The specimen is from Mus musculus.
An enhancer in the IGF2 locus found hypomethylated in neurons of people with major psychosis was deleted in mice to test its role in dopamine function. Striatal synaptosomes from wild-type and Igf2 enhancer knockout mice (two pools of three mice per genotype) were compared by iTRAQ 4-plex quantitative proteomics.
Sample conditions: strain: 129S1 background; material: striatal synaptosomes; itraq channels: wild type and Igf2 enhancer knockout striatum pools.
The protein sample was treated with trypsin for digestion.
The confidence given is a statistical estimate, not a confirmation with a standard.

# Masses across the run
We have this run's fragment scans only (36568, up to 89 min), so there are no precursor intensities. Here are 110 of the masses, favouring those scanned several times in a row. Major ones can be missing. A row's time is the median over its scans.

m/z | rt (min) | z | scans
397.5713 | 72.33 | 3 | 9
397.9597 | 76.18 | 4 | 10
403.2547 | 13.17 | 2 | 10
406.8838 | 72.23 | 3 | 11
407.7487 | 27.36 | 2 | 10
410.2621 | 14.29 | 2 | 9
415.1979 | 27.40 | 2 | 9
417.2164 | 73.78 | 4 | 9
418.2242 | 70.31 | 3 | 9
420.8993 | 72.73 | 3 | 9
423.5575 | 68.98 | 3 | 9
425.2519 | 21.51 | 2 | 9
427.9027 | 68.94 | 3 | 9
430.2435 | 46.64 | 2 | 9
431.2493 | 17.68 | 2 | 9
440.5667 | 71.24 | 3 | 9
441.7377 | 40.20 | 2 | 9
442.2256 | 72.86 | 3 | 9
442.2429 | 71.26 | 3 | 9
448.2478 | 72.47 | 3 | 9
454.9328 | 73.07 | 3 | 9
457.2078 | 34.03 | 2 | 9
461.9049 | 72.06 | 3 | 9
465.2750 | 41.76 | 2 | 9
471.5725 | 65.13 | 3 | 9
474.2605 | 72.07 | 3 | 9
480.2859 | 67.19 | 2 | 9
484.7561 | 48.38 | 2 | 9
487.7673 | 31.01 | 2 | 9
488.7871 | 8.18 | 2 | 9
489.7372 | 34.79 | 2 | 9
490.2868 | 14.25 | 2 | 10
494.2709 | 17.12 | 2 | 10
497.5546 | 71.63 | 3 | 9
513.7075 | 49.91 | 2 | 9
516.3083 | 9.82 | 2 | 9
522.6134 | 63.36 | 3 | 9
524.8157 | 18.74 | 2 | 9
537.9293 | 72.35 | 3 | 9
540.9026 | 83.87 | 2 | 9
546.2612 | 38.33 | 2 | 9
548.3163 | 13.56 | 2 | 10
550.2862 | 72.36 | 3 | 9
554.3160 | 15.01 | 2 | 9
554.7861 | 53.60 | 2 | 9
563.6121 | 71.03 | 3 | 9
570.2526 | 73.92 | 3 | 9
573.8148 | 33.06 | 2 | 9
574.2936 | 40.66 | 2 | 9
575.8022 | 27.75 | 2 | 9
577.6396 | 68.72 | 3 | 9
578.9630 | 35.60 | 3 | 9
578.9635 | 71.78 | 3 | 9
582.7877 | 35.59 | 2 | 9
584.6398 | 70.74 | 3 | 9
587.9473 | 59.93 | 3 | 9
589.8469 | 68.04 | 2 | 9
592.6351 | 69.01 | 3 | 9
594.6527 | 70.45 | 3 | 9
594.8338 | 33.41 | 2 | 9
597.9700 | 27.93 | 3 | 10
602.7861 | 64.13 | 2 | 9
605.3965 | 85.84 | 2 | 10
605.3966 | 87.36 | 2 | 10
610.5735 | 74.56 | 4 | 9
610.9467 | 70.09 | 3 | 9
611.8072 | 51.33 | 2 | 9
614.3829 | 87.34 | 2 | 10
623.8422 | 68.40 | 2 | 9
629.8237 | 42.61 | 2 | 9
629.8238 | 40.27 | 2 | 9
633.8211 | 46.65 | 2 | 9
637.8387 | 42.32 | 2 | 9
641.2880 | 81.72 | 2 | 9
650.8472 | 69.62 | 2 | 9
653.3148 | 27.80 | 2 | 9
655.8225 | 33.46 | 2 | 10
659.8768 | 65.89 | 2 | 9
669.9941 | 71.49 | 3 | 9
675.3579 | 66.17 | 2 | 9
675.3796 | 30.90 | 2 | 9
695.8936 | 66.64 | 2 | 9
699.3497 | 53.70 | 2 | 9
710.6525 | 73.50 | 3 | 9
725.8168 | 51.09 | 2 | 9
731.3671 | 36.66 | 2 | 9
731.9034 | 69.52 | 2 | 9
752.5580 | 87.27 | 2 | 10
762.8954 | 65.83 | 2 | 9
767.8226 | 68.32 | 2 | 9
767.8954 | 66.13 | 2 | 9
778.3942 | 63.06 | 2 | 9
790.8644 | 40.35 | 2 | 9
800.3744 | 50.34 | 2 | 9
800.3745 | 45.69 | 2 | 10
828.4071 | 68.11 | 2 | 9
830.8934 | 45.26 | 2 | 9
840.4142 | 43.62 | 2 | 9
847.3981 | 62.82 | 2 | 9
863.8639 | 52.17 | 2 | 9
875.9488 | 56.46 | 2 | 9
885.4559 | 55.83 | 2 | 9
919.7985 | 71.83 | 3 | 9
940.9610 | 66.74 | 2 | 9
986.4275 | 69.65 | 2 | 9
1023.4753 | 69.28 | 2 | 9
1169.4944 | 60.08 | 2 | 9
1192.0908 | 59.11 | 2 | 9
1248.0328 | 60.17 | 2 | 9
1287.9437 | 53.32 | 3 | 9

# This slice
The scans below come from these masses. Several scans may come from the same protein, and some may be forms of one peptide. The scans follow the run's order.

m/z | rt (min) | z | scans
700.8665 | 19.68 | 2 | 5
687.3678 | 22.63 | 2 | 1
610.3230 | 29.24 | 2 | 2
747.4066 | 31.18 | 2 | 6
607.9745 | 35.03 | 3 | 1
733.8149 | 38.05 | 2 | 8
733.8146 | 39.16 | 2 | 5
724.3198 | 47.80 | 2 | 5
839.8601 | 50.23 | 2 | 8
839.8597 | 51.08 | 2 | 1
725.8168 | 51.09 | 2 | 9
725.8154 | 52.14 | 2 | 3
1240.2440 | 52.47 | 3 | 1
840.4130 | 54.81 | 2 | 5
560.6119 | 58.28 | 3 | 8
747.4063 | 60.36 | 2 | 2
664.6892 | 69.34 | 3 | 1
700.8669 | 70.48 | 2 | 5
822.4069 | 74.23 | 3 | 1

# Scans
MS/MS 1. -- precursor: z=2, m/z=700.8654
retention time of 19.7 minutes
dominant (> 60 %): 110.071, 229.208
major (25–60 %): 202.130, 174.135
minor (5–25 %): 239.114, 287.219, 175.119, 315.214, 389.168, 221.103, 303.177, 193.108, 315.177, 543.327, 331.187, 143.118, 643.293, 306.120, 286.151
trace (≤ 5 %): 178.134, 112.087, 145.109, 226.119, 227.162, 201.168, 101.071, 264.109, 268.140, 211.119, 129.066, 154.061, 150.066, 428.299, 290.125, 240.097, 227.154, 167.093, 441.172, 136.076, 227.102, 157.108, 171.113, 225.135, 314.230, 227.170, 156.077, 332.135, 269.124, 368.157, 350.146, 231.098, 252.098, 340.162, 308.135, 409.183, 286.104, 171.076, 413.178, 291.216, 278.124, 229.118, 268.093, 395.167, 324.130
Suggested sequence: [+144.1021]-GIIDSTHTEQR
Reliability: confident
Source protein: Plasma membrane calcium-transporting ATPase 2 (Atp2b2, Q9R0K7)
Ion assignments: Q immonium (101.071); H immonium (110.071); R-17 immonium (112.087); tag ion (145.109); y1-18 (157.108); a1 (174.135); y1 (175.119); b1 (202.130); internal TH-28 (211.119); internal TH-18 (221.103); internal ID (229.118); internal TE (231.098); internal TH (239.114); y2-17 (286.151); a2 (287.219); y2 (303.177); b2 (315.214); internal THT (340.162); internal HTE-18 (350.146); internal HTE (368.157); b3 (428.299); internal DSTH (441.172); b4 (543.327)

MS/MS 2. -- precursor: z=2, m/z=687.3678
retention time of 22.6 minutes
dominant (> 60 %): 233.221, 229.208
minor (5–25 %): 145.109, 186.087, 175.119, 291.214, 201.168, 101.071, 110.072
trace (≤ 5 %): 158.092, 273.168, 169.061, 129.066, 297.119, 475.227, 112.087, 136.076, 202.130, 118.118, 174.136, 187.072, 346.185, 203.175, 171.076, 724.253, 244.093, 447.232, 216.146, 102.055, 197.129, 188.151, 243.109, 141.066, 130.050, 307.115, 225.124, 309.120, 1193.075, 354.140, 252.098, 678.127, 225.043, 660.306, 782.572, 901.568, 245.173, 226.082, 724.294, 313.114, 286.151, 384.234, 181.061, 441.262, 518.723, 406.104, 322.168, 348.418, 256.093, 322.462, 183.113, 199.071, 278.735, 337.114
Suggested sequence: [+144.1021]-GSGEGQGQILQR
Reliability: probable
Source protein: Myotubularin-related protein 5 (Sbf1, Q6ZPE2)
Ion assignments: Q immonium (101.071); E immonium (102.055); R-17 immonium (112.087); tag ion (145.109); y1-17 (158.092); a1 (174.136); y1 (175.119); b1 (202.130); y2-17 (286.151); b3 (346.185); a4 (447.232); b4 (475.227); b6 (660.306)

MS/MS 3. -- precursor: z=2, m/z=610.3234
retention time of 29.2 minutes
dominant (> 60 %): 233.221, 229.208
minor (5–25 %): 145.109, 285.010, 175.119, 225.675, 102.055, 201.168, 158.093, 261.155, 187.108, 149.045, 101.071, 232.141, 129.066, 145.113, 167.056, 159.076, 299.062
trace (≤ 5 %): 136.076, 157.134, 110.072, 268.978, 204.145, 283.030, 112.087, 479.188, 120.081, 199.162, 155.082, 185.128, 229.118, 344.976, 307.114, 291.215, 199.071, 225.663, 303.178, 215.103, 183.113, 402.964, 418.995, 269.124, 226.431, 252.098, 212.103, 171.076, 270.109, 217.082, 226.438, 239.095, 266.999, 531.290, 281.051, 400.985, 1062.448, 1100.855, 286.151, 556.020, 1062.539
Suggested sequence: [+144.1021]-SALDVASEQR
Reliability: probable
Source protein: Myotubularin-related protein 5 (Sbf1, Q6ZPE2)
Ion assignments: Q immonium (101.071); E immonium (102.055); R-17 immonium (112.087); tag ion (145.109); y1-17 (158.093); y1 (175.119); a1 (204.145); b1 (232.141); y2-17 (286.151); b2 (303.178); b4 (531.290)

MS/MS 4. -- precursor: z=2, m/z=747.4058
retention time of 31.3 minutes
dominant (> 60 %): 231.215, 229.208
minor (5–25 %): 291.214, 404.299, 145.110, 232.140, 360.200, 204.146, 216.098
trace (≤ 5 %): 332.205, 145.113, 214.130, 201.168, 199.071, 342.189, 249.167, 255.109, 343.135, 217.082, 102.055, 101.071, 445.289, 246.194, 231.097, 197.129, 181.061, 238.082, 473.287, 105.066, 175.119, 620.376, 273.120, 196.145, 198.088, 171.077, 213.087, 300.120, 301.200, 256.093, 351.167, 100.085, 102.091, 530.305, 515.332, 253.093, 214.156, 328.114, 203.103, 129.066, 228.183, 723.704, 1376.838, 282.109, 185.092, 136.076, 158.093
Suggested sequence: [+144.1021]-SQIGNTESELK[+144.1021]
Reliability: confident
Source protein: Ganglioside-induced differentiation-associated protein 1 (Gdap1, O88741)
Ion assignments: Q immonium (101.071); E immonium (102.055); tag ion (145.110); a1 (204.146); b1 (232.140); internal GNT-18 (255.109); internal GNT (273.120); y1 (291.214); a2 (332.205); b2-18 (342.189); b2 (360.200); y2 (404.299); a3 (445.289); b3 (473.287); y3-18 (515.332); b4 (530.305); y4 (620.376)

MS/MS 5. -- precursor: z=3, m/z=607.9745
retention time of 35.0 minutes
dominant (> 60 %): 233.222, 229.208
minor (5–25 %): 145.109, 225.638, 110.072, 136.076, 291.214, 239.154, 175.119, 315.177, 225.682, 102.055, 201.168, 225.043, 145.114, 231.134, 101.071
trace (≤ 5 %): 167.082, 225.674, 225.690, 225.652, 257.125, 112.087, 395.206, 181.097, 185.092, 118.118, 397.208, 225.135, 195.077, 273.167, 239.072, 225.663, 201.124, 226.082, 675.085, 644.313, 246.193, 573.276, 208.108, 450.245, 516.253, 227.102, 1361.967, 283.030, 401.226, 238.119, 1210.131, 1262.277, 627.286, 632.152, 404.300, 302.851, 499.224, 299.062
Suggested sequence: [+144.1021]-QQDGAAAMEM[+15.9949]QPLK[+144.1021]
Reliability: possible
Close rivals: [+144.1021]-QQDGAAAM[+15.9949]EMQPLK[+144.1021] - unlikely
The site of the modification is ambiguous.
Source protein: Plasma membrane calcium-transporting ATPase 2 (Atp2b2, Q9R0K7)
Ion assignments under the best match: Q immonium (101.071); E immonium (102.055); tag ion (145.109); b1 (273.167); y1 (291.214); b2 (401.226); y2 (404.300); b3-17 (499.224); b3 (516.253); b4 (573.276); b5-17 (627.286); b5 (644.313)

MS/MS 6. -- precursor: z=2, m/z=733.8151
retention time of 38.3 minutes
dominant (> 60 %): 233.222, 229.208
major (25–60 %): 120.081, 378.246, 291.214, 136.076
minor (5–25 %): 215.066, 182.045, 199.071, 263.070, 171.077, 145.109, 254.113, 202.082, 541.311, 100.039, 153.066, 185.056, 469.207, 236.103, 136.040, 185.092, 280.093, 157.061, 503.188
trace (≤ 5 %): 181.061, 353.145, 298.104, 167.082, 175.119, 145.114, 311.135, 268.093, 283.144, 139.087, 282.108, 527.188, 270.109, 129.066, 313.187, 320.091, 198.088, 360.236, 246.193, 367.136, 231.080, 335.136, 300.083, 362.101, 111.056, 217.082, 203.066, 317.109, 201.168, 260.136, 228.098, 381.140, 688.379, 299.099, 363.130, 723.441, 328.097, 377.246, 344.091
Suggested sequence: [+42.0106]-GDM[+15.9949]TNSDFYSK[+144.1021]
Reliability: confident
Source protein: Plasma membrane calcium-transporting ATPase 2 (Atp2b2, Q9R0K7)
Ion assignments: b1 (100.039); F immonium (120.081); Y immonium (136.076); tag ion (145.109); b2 (215.066); y1 (291.214); b3-64 (298.104); internal NSD-18 (299.099); internal NSD (317.109); b3-18 (344.091); y2-18 (360.236); b3 (362.101); y2 (378.246); y3 (541.311); y4 (688.379)

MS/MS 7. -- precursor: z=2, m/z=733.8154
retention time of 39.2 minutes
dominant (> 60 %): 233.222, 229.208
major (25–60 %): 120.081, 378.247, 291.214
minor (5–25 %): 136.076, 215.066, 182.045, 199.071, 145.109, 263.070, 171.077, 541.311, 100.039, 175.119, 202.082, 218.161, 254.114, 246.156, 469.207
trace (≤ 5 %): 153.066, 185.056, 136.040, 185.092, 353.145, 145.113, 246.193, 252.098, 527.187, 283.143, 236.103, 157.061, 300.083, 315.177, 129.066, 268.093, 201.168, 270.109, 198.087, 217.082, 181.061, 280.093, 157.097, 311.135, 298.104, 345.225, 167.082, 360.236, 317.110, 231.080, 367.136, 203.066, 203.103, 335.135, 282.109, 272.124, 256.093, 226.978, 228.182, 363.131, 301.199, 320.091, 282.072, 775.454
Same precursor as scan 6. The peaks in common include scan 6's b1, b2, y1, y2 and y3.
Suggested sequence: [+42.0106]-GDM[+15.9949]TNSDFYSK[+144.1021]
Reliability: confident
Source protein: Plasma membrane calcium-transporting ATPase 2 (Atp2b2, Q9R0K7)
Ion assignments: b1 (100.039); F immonium (120.081); Y immonium (136.076); tag ion (145.109); b2 (215.066); y1 (291.214); b3-64 (298.104); internal NSD (317.110); y2-18 (360.236); internal M[+15.9949]TN (363.131); y2 (378.247); y3 (541.311)

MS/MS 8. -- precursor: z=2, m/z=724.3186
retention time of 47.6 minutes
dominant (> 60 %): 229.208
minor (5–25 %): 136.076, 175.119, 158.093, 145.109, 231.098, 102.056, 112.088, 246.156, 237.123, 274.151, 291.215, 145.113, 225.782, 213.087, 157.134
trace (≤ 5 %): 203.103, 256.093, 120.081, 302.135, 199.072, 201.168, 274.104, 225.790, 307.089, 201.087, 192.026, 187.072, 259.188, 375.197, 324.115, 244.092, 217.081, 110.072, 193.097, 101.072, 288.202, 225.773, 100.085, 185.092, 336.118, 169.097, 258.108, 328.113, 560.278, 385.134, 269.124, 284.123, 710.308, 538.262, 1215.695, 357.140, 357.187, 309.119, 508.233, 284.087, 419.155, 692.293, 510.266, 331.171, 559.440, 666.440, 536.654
Suggested sequence: [+144.1021]-ETYGDTEAIC[+45.9877]R
Reliability: confident
Source protein: Plasma membrane calcium-transporting ATPase 2 (Atp2b2, Q9R0K7)
Ion assignments: E immonium (102.056); R-17 immonium (112.088); Y immonium (136.076); tag ion (145.109); y1-17 (158.093); y1 (175.119); a1 (246.156); internal GDT-18 (256.093); internal GDT (274.104); b1 (274.151); internal TEA-18 (284.123); internal TEA (302.135); y2-17 (307.089); y2 (324.115); internal YGD (336.118); b2-18 (357.187); b2 (375.197); y4 (508.233); a3 (510.266); b3 (538.262); b5-18 (692.293); b5 (710.308)

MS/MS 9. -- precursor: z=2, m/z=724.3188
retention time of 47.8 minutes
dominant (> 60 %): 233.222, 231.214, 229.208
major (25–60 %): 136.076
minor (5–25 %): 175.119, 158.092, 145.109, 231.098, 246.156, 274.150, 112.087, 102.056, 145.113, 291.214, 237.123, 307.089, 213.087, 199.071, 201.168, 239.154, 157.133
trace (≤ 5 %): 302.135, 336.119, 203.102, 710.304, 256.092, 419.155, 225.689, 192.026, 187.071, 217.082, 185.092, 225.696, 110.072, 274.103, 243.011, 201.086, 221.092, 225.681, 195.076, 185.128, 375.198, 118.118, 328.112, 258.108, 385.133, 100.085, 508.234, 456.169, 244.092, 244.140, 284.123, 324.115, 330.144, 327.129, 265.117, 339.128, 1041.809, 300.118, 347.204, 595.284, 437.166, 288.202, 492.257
The same precursor as scan 8 and at about the same time. Recurring here: scan 8's b1, b2, b5, y1, y2 and y4.
Suggested sequence: [+144.1021]-ETYGDTEAIC[+45.9877]R
Reliability: confident
Source protein: Plasma membrane calcium-transporting ATPase 2 (Atp2b2, Q9R0K7)
Ion assignments: E immonium (102.056); R-17 immonium (112.087); Y immonium (136.076); tag ion (145.109); y1-17 (158.092); y1 (175.119); a1 (246.156); b1 (274.150); y2-17 (307.089); y2 (324.115); a2 (347.204); b2 (375.198); y4 (508.234); b4 (595.284); b5 (710.304)

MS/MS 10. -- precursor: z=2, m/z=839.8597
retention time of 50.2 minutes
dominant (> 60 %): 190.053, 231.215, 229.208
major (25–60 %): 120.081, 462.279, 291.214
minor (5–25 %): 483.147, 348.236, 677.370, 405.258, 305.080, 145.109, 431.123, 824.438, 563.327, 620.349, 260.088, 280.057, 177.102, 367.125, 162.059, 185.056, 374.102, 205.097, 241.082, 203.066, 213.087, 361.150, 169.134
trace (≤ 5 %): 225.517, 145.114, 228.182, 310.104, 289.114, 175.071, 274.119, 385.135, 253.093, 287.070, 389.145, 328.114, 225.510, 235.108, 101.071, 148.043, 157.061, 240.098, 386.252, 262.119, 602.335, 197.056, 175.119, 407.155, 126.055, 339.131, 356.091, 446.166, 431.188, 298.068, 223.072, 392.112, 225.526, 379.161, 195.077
Suggested sequence: [+42.0106]-M[+15.9949]DSGFGSDFGGTGGGK[+144.1021]
Reliability: confident
Source protein: Mitochondrial import inner membrane translocase subunit Tim13 (Timm13, P62075)
Ion assignments: F immonium (120.081); tag ion (145.109); a1 (162.059); internal DS-28 (175.071); internal GF-28 (177.102); internal DS-18 (185.056); b1 (190.053); internal DS (203.066); internal GF (205.097); b2-64 (241.082); internal DSG (260.088); internal GFG (262.119); b2-18 (287.070); y1 (291.214); b2 (305.080); b3-64 (328.114); y2 (348.236); b3-18 (374.102); b4-64 (385.135); b3 (392.112); y3 (405.258); internal DSGF (407.155); b4-18 (431.123); y4 (462.279); y5 (563.327); y6-18 (602.335); y6 (620.349); y7 (677.370); y8 (824.438)

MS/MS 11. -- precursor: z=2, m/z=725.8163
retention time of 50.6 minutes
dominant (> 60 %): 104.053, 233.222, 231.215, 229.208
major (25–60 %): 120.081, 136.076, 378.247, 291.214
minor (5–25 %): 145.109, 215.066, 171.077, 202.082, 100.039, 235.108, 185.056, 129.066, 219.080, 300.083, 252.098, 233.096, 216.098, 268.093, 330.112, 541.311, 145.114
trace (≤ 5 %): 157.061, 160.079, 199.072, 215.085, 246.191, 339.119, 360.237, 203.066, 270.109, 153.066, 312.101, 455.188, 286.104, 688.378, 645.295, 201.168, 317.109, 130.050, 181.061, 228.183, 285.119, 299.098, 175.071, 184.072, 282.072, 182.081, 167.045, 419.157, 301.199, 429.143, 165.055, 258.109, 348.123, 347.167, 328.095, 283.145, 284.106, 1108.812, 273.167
Compared with scan 6, the neutral mass is about 16.00 Da lighter. The peaks in common include that scan's b1, b2, y1, y2, y3 and y4.
Suggested sequence: [+42.0106]-GDMTNSDFYSK[+144.1021]
Reliability: confident
Source protein: Plasma membrane calcium-transporting ATPase 2 (Atp2b2, Q9R0K7)
Ion assignments: b1 (100.039); M immonium (104.053); F immonium (120.081); Y immonium (136.076); tag ion (145.109); b2 (215.066); y1 (291.214); internal NSD-18 (299.098); internal NSD (317.109); b3-18 (328.095); internal DMT-18 (330.112); internal DMT (348.123); y2-18 (360.237); y2 (378.247); b4-18 (429.143); y3 (541.311); y4 (688.378)

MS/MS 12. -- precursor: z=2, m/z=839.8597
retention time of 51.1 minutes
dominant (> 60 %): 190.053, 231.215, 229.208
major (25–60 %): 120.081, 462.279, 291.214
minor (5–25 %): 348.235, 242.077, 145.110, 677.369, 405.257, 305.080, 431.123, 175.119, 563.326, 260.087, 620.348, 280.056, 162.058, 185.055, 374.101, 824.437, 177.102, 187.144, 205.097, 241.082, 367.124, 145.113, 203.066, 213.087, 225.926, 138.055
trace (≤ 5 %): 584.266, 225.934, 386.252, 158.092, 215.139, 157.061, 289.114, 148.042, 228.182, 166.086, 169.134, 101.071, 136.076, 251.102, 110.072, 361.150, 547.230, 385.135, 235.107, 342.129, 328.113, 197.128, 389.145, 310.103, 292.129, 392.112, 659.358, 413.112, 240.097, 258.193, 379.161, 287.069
The same precursor as scan 10. The peaks in common include that scan's y1, y2, y3, y4, y5, y6, y7 and y8.
Suggested sequence: [+42.0106]-M[+15.9949]DSGFGSDFGGTGGGK[+144.1021]
Reliability: confident
Source protein: Mitochondrial import inner membrane translocase subunit Tim13 (Timm13, P62075)
Ion assignments: F immonium (120.081); tag ion (145.110); a1 (162.058); internal GF-28 (177.102); internal DS-18 (185.055); b1 (190.053); internal DS (203.066); internal GF (205.097); b2-64 (241.082); internal DSG-18 (242.077); internal DSG (260.087); b2-18 (287.069); y1 (291.214); internal SGF (292.129); b2 (305.080); b3-64 (328.113); y2 (348.235); b3-18 (374.101); b4-64 (385.135); b3 (392.112); y3 (405.257); b4-18 (431.123); y4 (462.279); y5 (563.326); y6 (620.348); y7-18 (659.358); y7 (677.369); y8 (824.437)

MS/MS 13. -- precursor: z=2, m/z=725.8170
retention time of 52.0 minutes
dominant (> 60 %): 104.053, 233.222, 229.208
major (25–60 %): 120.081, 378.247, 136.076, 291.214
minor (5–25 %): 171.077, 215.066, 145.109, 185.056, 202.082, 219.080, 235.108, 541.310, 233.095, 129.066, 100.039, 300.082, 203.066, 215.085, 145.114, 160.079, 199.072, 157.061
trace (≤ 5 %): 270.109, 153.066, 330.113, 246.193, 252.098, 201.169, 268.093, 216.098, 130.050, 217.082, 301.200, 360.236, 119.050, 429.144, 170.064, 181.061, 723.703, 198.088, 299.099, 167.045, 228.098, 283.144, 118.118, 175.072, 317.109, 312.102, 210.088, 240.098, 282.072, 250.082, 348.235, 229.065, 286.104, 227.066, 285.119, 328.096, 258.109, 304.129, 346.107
The same precursor as scan 11. Shared peaks include that scan's b1, b2, y1, y2 and y3.
Suggested sequence: [+42.0106]-GDMTNSDFYSK[+144.1021]
Reliability: confident
Source protein: Plasma membrane calcium-transporting ATPase 2 (Atp2b2, Q9R0K7)
Ion assignments: b1 (100.039); M immonium (104.053); F immonium (120.081); Y immonium (136.076); tag ion (145.109); internal SD-28 (175.072); internal SD-18 (185.056); internal TN-18 (198.088); internal NS (202.082); internal SD (203.066); b2 (215.066); internal MT-18 (215.085); internal TN (216.098); internal MT (233.095); y1 (291.214); internal NSD-18 (299.099); internal NSD (317.109); b3-18 (328.096); b3 (346.107); y2-18 (360.236); y2 (378.247); b4-18 (429.144); y3 (541.310)

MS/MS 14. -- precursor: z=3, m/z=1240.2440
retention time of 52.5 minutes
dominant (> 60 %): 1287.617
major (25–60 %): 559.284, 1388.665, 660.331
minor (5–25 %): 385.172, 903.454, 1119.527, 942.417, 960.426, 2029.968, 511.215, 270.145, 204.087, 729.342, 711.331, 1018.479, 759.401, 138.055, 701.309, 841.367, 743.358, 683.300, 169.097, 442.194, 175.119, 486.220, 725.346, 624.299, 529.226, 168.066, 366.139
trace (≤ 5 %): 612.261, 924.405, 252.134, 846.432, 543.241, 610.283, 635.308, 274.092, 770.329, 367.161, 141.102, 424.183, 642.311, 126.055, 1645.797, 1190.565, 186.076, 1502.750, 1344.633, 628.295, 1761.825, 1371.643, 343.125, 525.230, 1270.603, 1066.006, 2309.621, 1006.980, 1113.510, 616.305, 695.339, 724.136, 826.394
Suggested sequence: EGSAPPEGDPAFSERHM[+15.9949]AFPGGGSIPPEGNTTPHK[+144.1021]
Reliability: possible
Close rivals: EGSAPPEGDPAFSERHMAFP[+15.9949]GGGSIPPEGNTTPHK[+144.1021] - unlikely; [+144.1021]-M[+15.9949]HQAIMC[+45.9877]WASEAMYHGQFTSHPSVAGHLLK[+144.1021] - unlikely
Source protein: Capping protein inhibiting regulator of actin like (Cracdl, E9Q3M9), if the peptide is right
Ion assignments under the best match: b5-18 (424.183); b5 (442.194); y14-18^2 (759.401)

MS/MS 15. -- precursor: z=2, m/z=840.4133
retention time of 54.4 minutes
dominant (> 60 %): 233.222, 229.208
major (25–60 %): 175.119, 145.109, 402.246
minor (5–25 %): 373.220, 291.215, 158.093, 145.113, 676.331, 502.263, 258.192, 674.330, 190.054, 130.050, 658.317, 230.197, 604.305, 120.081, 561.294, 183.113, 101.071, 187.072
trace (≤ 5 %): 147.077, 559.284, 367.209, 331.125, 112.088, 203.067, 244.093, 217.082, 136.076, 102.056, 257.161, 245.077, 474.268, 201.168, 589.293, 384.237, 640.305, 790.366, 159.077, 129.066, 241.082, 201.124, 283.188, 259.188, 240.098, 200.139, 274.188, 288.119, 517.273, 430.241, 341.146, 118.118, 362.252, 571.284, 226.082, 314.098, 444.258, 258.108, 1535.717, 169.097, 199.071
Suggested sequence: [+144.1021]-IDESSLTGESDQVR
Reliability: confident
Source protein: Plasma membrane calcium-transporting ATPase 2 (Atp2b2, Q9R0K7)
Ion assignments: Q immonium (101.071); E immonium (102.056); R-17 immonium (112.088); tag ion (145.109); y1-17 (158.093); y1 (175.119); a1 (230.197); y2-17 (257.161); b1 (258.192); y2 (274.188); internal TGE (288.119); internal SDQ (331.125); b2 (373.220); y3-18 (384.237); y3 (402.246); a3 (474.268); b3 (502.263); y4 (517.273); b4-18 (571.284); b4 (589.293); y5 (604.305); b5-18 (658.317); b5 (676.331); y7 (790.366)

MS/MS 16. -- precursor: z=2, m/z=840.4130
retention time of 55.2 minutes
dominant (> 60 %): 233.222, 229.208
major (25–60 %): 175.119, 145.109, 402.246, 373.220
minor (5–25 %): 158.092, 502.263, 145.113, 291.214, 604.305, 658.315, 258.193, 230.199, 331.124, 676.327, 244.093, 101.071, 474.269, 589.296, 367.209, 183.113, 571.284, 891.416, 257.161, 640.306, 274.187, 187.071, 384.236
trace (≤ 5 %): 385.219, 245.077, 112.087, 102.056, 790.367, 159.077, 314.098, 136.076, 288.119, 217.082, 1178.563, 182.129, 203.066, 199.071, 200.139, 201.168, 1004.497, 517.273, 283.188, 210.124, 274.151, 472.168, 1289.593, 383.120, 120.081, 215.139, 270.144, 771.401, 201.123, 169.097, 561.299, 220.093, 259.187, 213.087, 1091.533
Same precursor as scan 15. Shared peaks include scan 15's b4, b5, y1, y2, y3, y4, y5 and y7.
Suggested sequence: [+144.1021]-IDESSLTGESDQVR
Reliability: confident
Source protein: Plasma membrane calcium-transporting ATPase 2 (Atp2b2, Q9R0K7)
Ion assignments: Q immonium (101.071); E immonium (102.056); R-17 immonium (112.087); tag ion (145.109); y1-17 (158.092); y1 (175.119); a1 (230.199); y2-17 (257.161); b1 (258.193); y2 (274.187); internal TGE (288.119); internal SDQ (331.124); b2 (373.220); y3-18 (384.236); y3-17 (385.219); y3 (402.246); a3 (474.269); b3 (502.263); y4 (517.273); a4 (561.299); b4-18 (571.284); b4 (589.296); y5 (604.305); b5-18 (658.315); b5 (676.327); b6-18 (771.401); y7 (790.367); y8 (891.416); y9 (1004.497); y10 (1091.533); y11 (1178.563); y12-18 (1289.593)

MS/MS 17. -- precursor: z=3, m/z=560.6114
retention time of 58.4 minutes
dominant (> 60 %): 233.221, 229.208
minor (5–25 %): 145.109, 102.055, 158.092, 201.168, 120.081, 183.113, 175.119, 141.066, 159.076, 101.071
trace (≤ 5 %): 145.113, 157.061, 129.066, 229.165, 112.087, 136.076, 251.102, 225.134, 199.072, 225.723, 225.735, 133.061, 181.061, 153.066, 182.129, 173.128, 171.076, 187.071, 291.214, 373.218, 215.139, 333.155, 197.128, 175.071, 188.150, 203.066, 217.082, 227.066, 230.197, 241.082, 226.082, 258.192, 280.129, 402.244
The same neutral mass as scan 15, at another charge, but 4 min later. The peaks in common include that scan's b1, b2, y1 and y3.
Suggested sequence: [+144.1021]-IDESSLTGESDQVR
Reliability: probable
Source protein: Plasma membrane calcium-transporting ATPase 2 (Atp2b2, Q9R0K7)
Ion assignments: Q immonium (101.071); E immonium (102.055); R-17 immonium (112.087); tag ion (145.109); y1-17 (158.092); y1 (175.119); a1 (230.197); b1 (258.192); b2 (373.218); y3 (402.244)

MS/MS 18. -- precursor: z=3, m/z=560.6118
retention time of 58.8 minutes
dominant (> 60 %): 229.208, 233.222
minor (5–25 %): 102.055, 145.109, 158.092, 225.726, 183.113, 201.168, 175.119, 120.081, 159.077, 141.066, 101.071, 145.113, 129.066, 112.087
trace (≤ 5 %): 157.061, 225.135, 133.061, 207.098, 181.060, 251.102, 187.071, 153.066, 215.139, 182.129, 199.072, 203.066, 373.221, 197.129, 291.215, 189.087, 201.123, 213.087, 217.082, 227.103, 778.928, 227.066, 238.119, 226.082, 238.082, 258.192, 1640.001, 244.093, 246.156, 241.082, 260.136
The same precursor as scan 17 and at about the same time. Recurring here: that scan's b1, b2 and y1.
Suggested sequence: [+144.1021]-IDESSLTGESDQVR
Reliability: possible
Source protein: Plasma membrane calcium-transporting ATPase 2 (Atp2b2, Q9R0K7), if the peptide is right
Ion assignments: Q immonium (101.071); E immonium (102.055); R-17 immonium (112.087); tag ion (145.109); y1-17 (158.092); y1 (175.119); b1 (258.192); b2 (373.221)

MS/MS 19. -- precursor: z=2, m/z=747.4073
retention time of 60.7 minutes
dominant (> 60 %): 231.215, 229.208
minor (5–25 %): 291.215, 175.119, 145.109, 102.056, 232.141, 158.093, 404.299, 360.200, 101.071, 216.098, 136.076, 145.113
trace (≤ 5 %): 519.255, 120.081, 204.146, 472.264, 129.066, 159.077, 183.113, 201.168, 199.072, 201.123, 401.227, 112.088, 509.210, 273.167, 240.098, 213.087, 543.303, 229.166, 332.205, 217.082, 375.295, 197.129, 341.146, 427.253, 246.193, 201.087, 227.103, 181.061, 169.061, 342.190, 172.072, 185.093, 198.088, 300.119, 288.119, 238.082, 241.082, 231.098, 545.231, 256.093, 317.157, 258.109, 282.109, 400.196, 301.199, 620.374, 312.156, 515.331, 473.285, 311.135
The same precursor as scan 4, but 29 min later. The peaks in common include that scan's b1, b2, b3, y1, y2 and y4.
Suggested sequence: [+144.1021]-SQIGNTESELK[+144.1021]
Reliability: probable
Source protein: Ganglioside-induced differentiation-associated protein 1 (Gdap1, O88741)
Ion assignments: Q immonium (101.071); E immonium (102.056); tag ion (145.109); a1 (204.146); b1 (232.141); y1 (291.215); a2 (332.205); b2-18 (342.190); b2 (360.200); y2 (404.299); b3 (473.285); y3-18 (515.331); y4 (620.374)

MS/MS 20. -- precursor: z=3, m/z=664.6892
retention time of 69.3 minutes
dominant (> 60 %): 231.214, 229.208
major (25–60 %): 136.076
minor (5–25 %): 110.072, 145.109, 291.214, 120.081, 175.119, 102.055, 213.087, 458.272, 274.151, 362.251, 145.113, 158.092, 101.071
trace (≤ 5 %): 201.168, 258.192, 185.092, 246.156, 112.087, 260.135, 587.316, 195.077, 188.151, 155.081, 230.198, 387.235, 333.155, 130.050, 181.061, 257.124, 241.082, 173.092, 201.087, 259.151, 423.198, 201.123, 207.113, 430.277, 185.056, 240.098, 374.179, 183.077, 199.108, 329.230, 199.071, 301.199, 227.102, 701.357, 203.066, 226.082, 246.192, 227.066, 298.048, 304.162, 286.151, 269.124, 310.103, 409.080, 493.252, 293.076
Suggested sequence: [+144.1021]-LAEENPDLQEAYIAK[+144.1021]
Reliability: confident
Source protein: Ganglioside-induced differentiation-associated protein 1 (Gdap1, O88741)
Ion assignments: Q immonium (101.071); E immonium (102.055); Y immonium (136.076); tag ion (145.109); a1 (230.198); b1 (258.192); y1 (291.214); b2 (329.230); y2 (362.251); a3 (430.277); b3 (458.272); b4 (587.316); b5 (701.357)

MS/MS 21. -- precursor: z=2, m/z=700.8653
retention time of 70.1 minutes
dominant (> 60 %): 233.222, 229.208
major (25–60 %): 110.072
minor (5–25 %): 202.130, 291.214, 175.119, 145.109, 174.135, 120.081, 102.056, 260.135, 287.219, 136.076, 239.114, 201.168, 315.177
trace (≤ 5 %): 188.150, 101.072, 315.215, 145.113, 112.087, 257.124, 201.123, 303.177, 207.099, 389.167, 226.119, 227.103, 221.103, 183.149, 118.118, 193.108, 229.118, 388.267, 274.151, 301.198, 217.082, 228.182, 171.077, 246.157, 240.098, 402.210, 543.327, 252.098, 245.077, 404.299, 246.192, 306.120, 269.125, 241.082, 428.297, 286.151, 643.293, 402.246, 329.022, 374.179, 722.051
Same precursor as scan 1, but 50 min later. The peaks in common include scan 1's b1, b2, b3, b4, y1 and y2.
Suggested sequence: [+144.1021]-GIIDSTHTEQR
Reliability: confident
Source protein: Plasma membrane calcium-transporting ATPase 2 (Atp2b2, Q9R0K7)
Ion assignments: Q immonium (101.072); E immonium (102.056); H immonium (110.072); R-17 immonium (112.087); tag ion (145.109); a1 (174.135); y1 (175.119); b1 (202.130); y2-17 (286.151); a2 (287.219); y2 (303.177); b2 (315.215); b3 (428.297); b4 (543.327)

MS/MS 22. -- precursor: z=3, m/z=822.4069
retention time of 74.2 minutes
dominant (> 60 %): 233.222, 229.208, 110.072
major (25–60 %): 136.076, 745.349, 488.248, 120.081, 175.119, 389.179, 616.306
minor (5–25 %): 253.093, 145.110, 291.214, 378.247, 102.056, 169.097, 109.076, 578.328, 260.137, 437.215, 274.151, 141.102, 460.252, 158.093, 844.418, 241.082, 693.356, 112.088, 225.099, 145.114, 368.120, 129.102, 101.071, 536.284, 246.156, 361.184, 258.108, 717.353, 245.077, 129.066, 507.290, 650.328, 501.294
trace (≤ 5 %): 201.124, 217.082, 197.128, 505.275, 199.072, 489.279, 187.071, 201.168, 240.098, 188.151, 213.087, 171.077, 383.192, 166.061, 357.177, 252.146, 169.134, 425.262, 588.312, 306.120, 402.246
Suggested sequence: [+144.1021]-DEVQEVVYFPAVDHDAESK[+144.1021]
Reliability: confident
Source protein: Secernin-1 (Scrn1, Q9CZC8)
Ion assignments: Q immonium (101.071); E immonium (102.056); H immonium (110.072); F immonium (120.081); Y immonium (136.076); internal PA-28 (141.102); tag ion (145.110); internal PA (169.097); internal DA (187.071); internal ES-18 (199.072); internal ES (217.082); internal DH-28 (225.099); internal QE-18 (240.098); internal DH (253.093); internal QE (258.108); b1 (260.137); y1 (291.214); internal EVQ (357.177); a2 (361.184); internal DHD (368.120); y2 (378.247); internal PAVD (383.192); b2 (389.179); a3 (460.252); b3 (488.248); y3-18 (489.279); y3 (507.290); y4 (578.328); a4 (588.312); b4 (616.306); y5 (693.356); a5 (717.353); b5 (745.349); b6 (844.418)

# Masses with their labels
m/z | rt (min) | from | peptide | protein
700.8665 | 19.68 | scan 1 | [+144.1021]-GIIDSTHTEQR | Atp2b2
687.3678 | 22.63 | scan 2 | [+144.1021]-GSGEGQGQILQR | Sbf1
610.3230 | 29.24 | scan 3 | [+144.1021]-SALDVASEQR | Sbf1
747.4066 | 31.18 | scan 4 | [+144.1021]-SQIGNTESELK[+144.1021] | Gdap1
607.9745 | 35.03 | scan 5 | [+144.1021]-QQDGAAAMEM[+15.9949]QPLK[+144.1021] (site uncertain) | Atp2b2
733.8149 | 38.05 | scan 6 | [+42.0106]-GDM[+15.9949]TNSDFYSK[+144.1021] | Atp2b2
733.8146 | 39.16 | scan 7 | [+42.0106]-GDM[+15.9949]TNSDFYSK[+144.1021] | Atp2b2
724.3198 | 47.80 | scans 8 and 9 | [+144.1021]-ETYGDTEAIC[+45.9877]R | Atp2b2
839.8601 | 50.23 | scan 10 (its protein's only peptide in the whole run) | [+42.0106]-M[+15.9949]DSGFGSDFGGTGGGK[+144.1021] | Timm13 (rests on one peptide)
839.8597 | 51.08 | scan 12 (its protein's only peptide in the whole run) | [+42.0106]-M[+15.9949]DSGFGSDFGGTGGGK[+144.1021] | Timm13 (rests on one peptide)
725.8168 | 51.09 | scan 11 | [+42.0106]-GDMTNSDFYSK[+144.1021] | Atp2b2
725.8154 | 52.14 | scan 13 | [+42.0106]-GDMTNSDFYSK[+144.1021] | Atp2b2
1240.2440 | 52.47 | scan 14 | EGSAPPEGDPAFSERHM[+15.9949]AFPGGGSIPPEGNTTPHK[+144.1021] (only a guess) | Cracdl, if the peptide is right
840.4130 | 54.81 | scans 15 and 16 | [+144.1021]-IDESSLTGESDQVR | Atp2b2
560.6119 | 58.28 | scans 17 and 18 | [+144.1021]-IDESSLTGESDQVR | Atp2b2
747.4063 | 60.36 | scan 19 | [+144.1021]-SQIGNTESELK[+144.1021] | Gdap1
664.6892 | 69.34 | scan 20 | [+144.1021]-LAEENPDLQEAYIAK[+144.1021] | Gdap1
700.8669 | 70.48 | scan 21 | [+144.1021]-GIIDSTHTEQR | Atp2b2
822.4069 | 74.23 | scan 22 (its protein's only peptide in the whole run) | [+144.1021]-DEVQEVVYFPAVDHDAESK[+144.1021] | Scrn1 (rests on one peptide)

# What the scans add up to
- Scans 1, 5, 6, 7, 8, 9, 11, 13, 15, 16, 17 and 21: 5 peptides of Plasma membrane calcium-transporting ATPase 2 (Atp2b2, Q9R0K7). These scans cover residues 2-12, 48-58, 236-249, 305-318 and 757-767 of its 1198 residues. Scan 18 may belong here too.
- Scans 2 and 3: 2 peptides of Myotubularin-related protein 5 (Sbf1, Q6ZPE2). These scans cover residues 19-30 and 722-731 of its 1867 residues.
- Scans 4, 19 and 20: 2 peptides of Ganglioside-induced differentiation-associated protein 1 (Gdap1, O88741). These scans cover residues 162-172 and 174-188 of its 358 residues.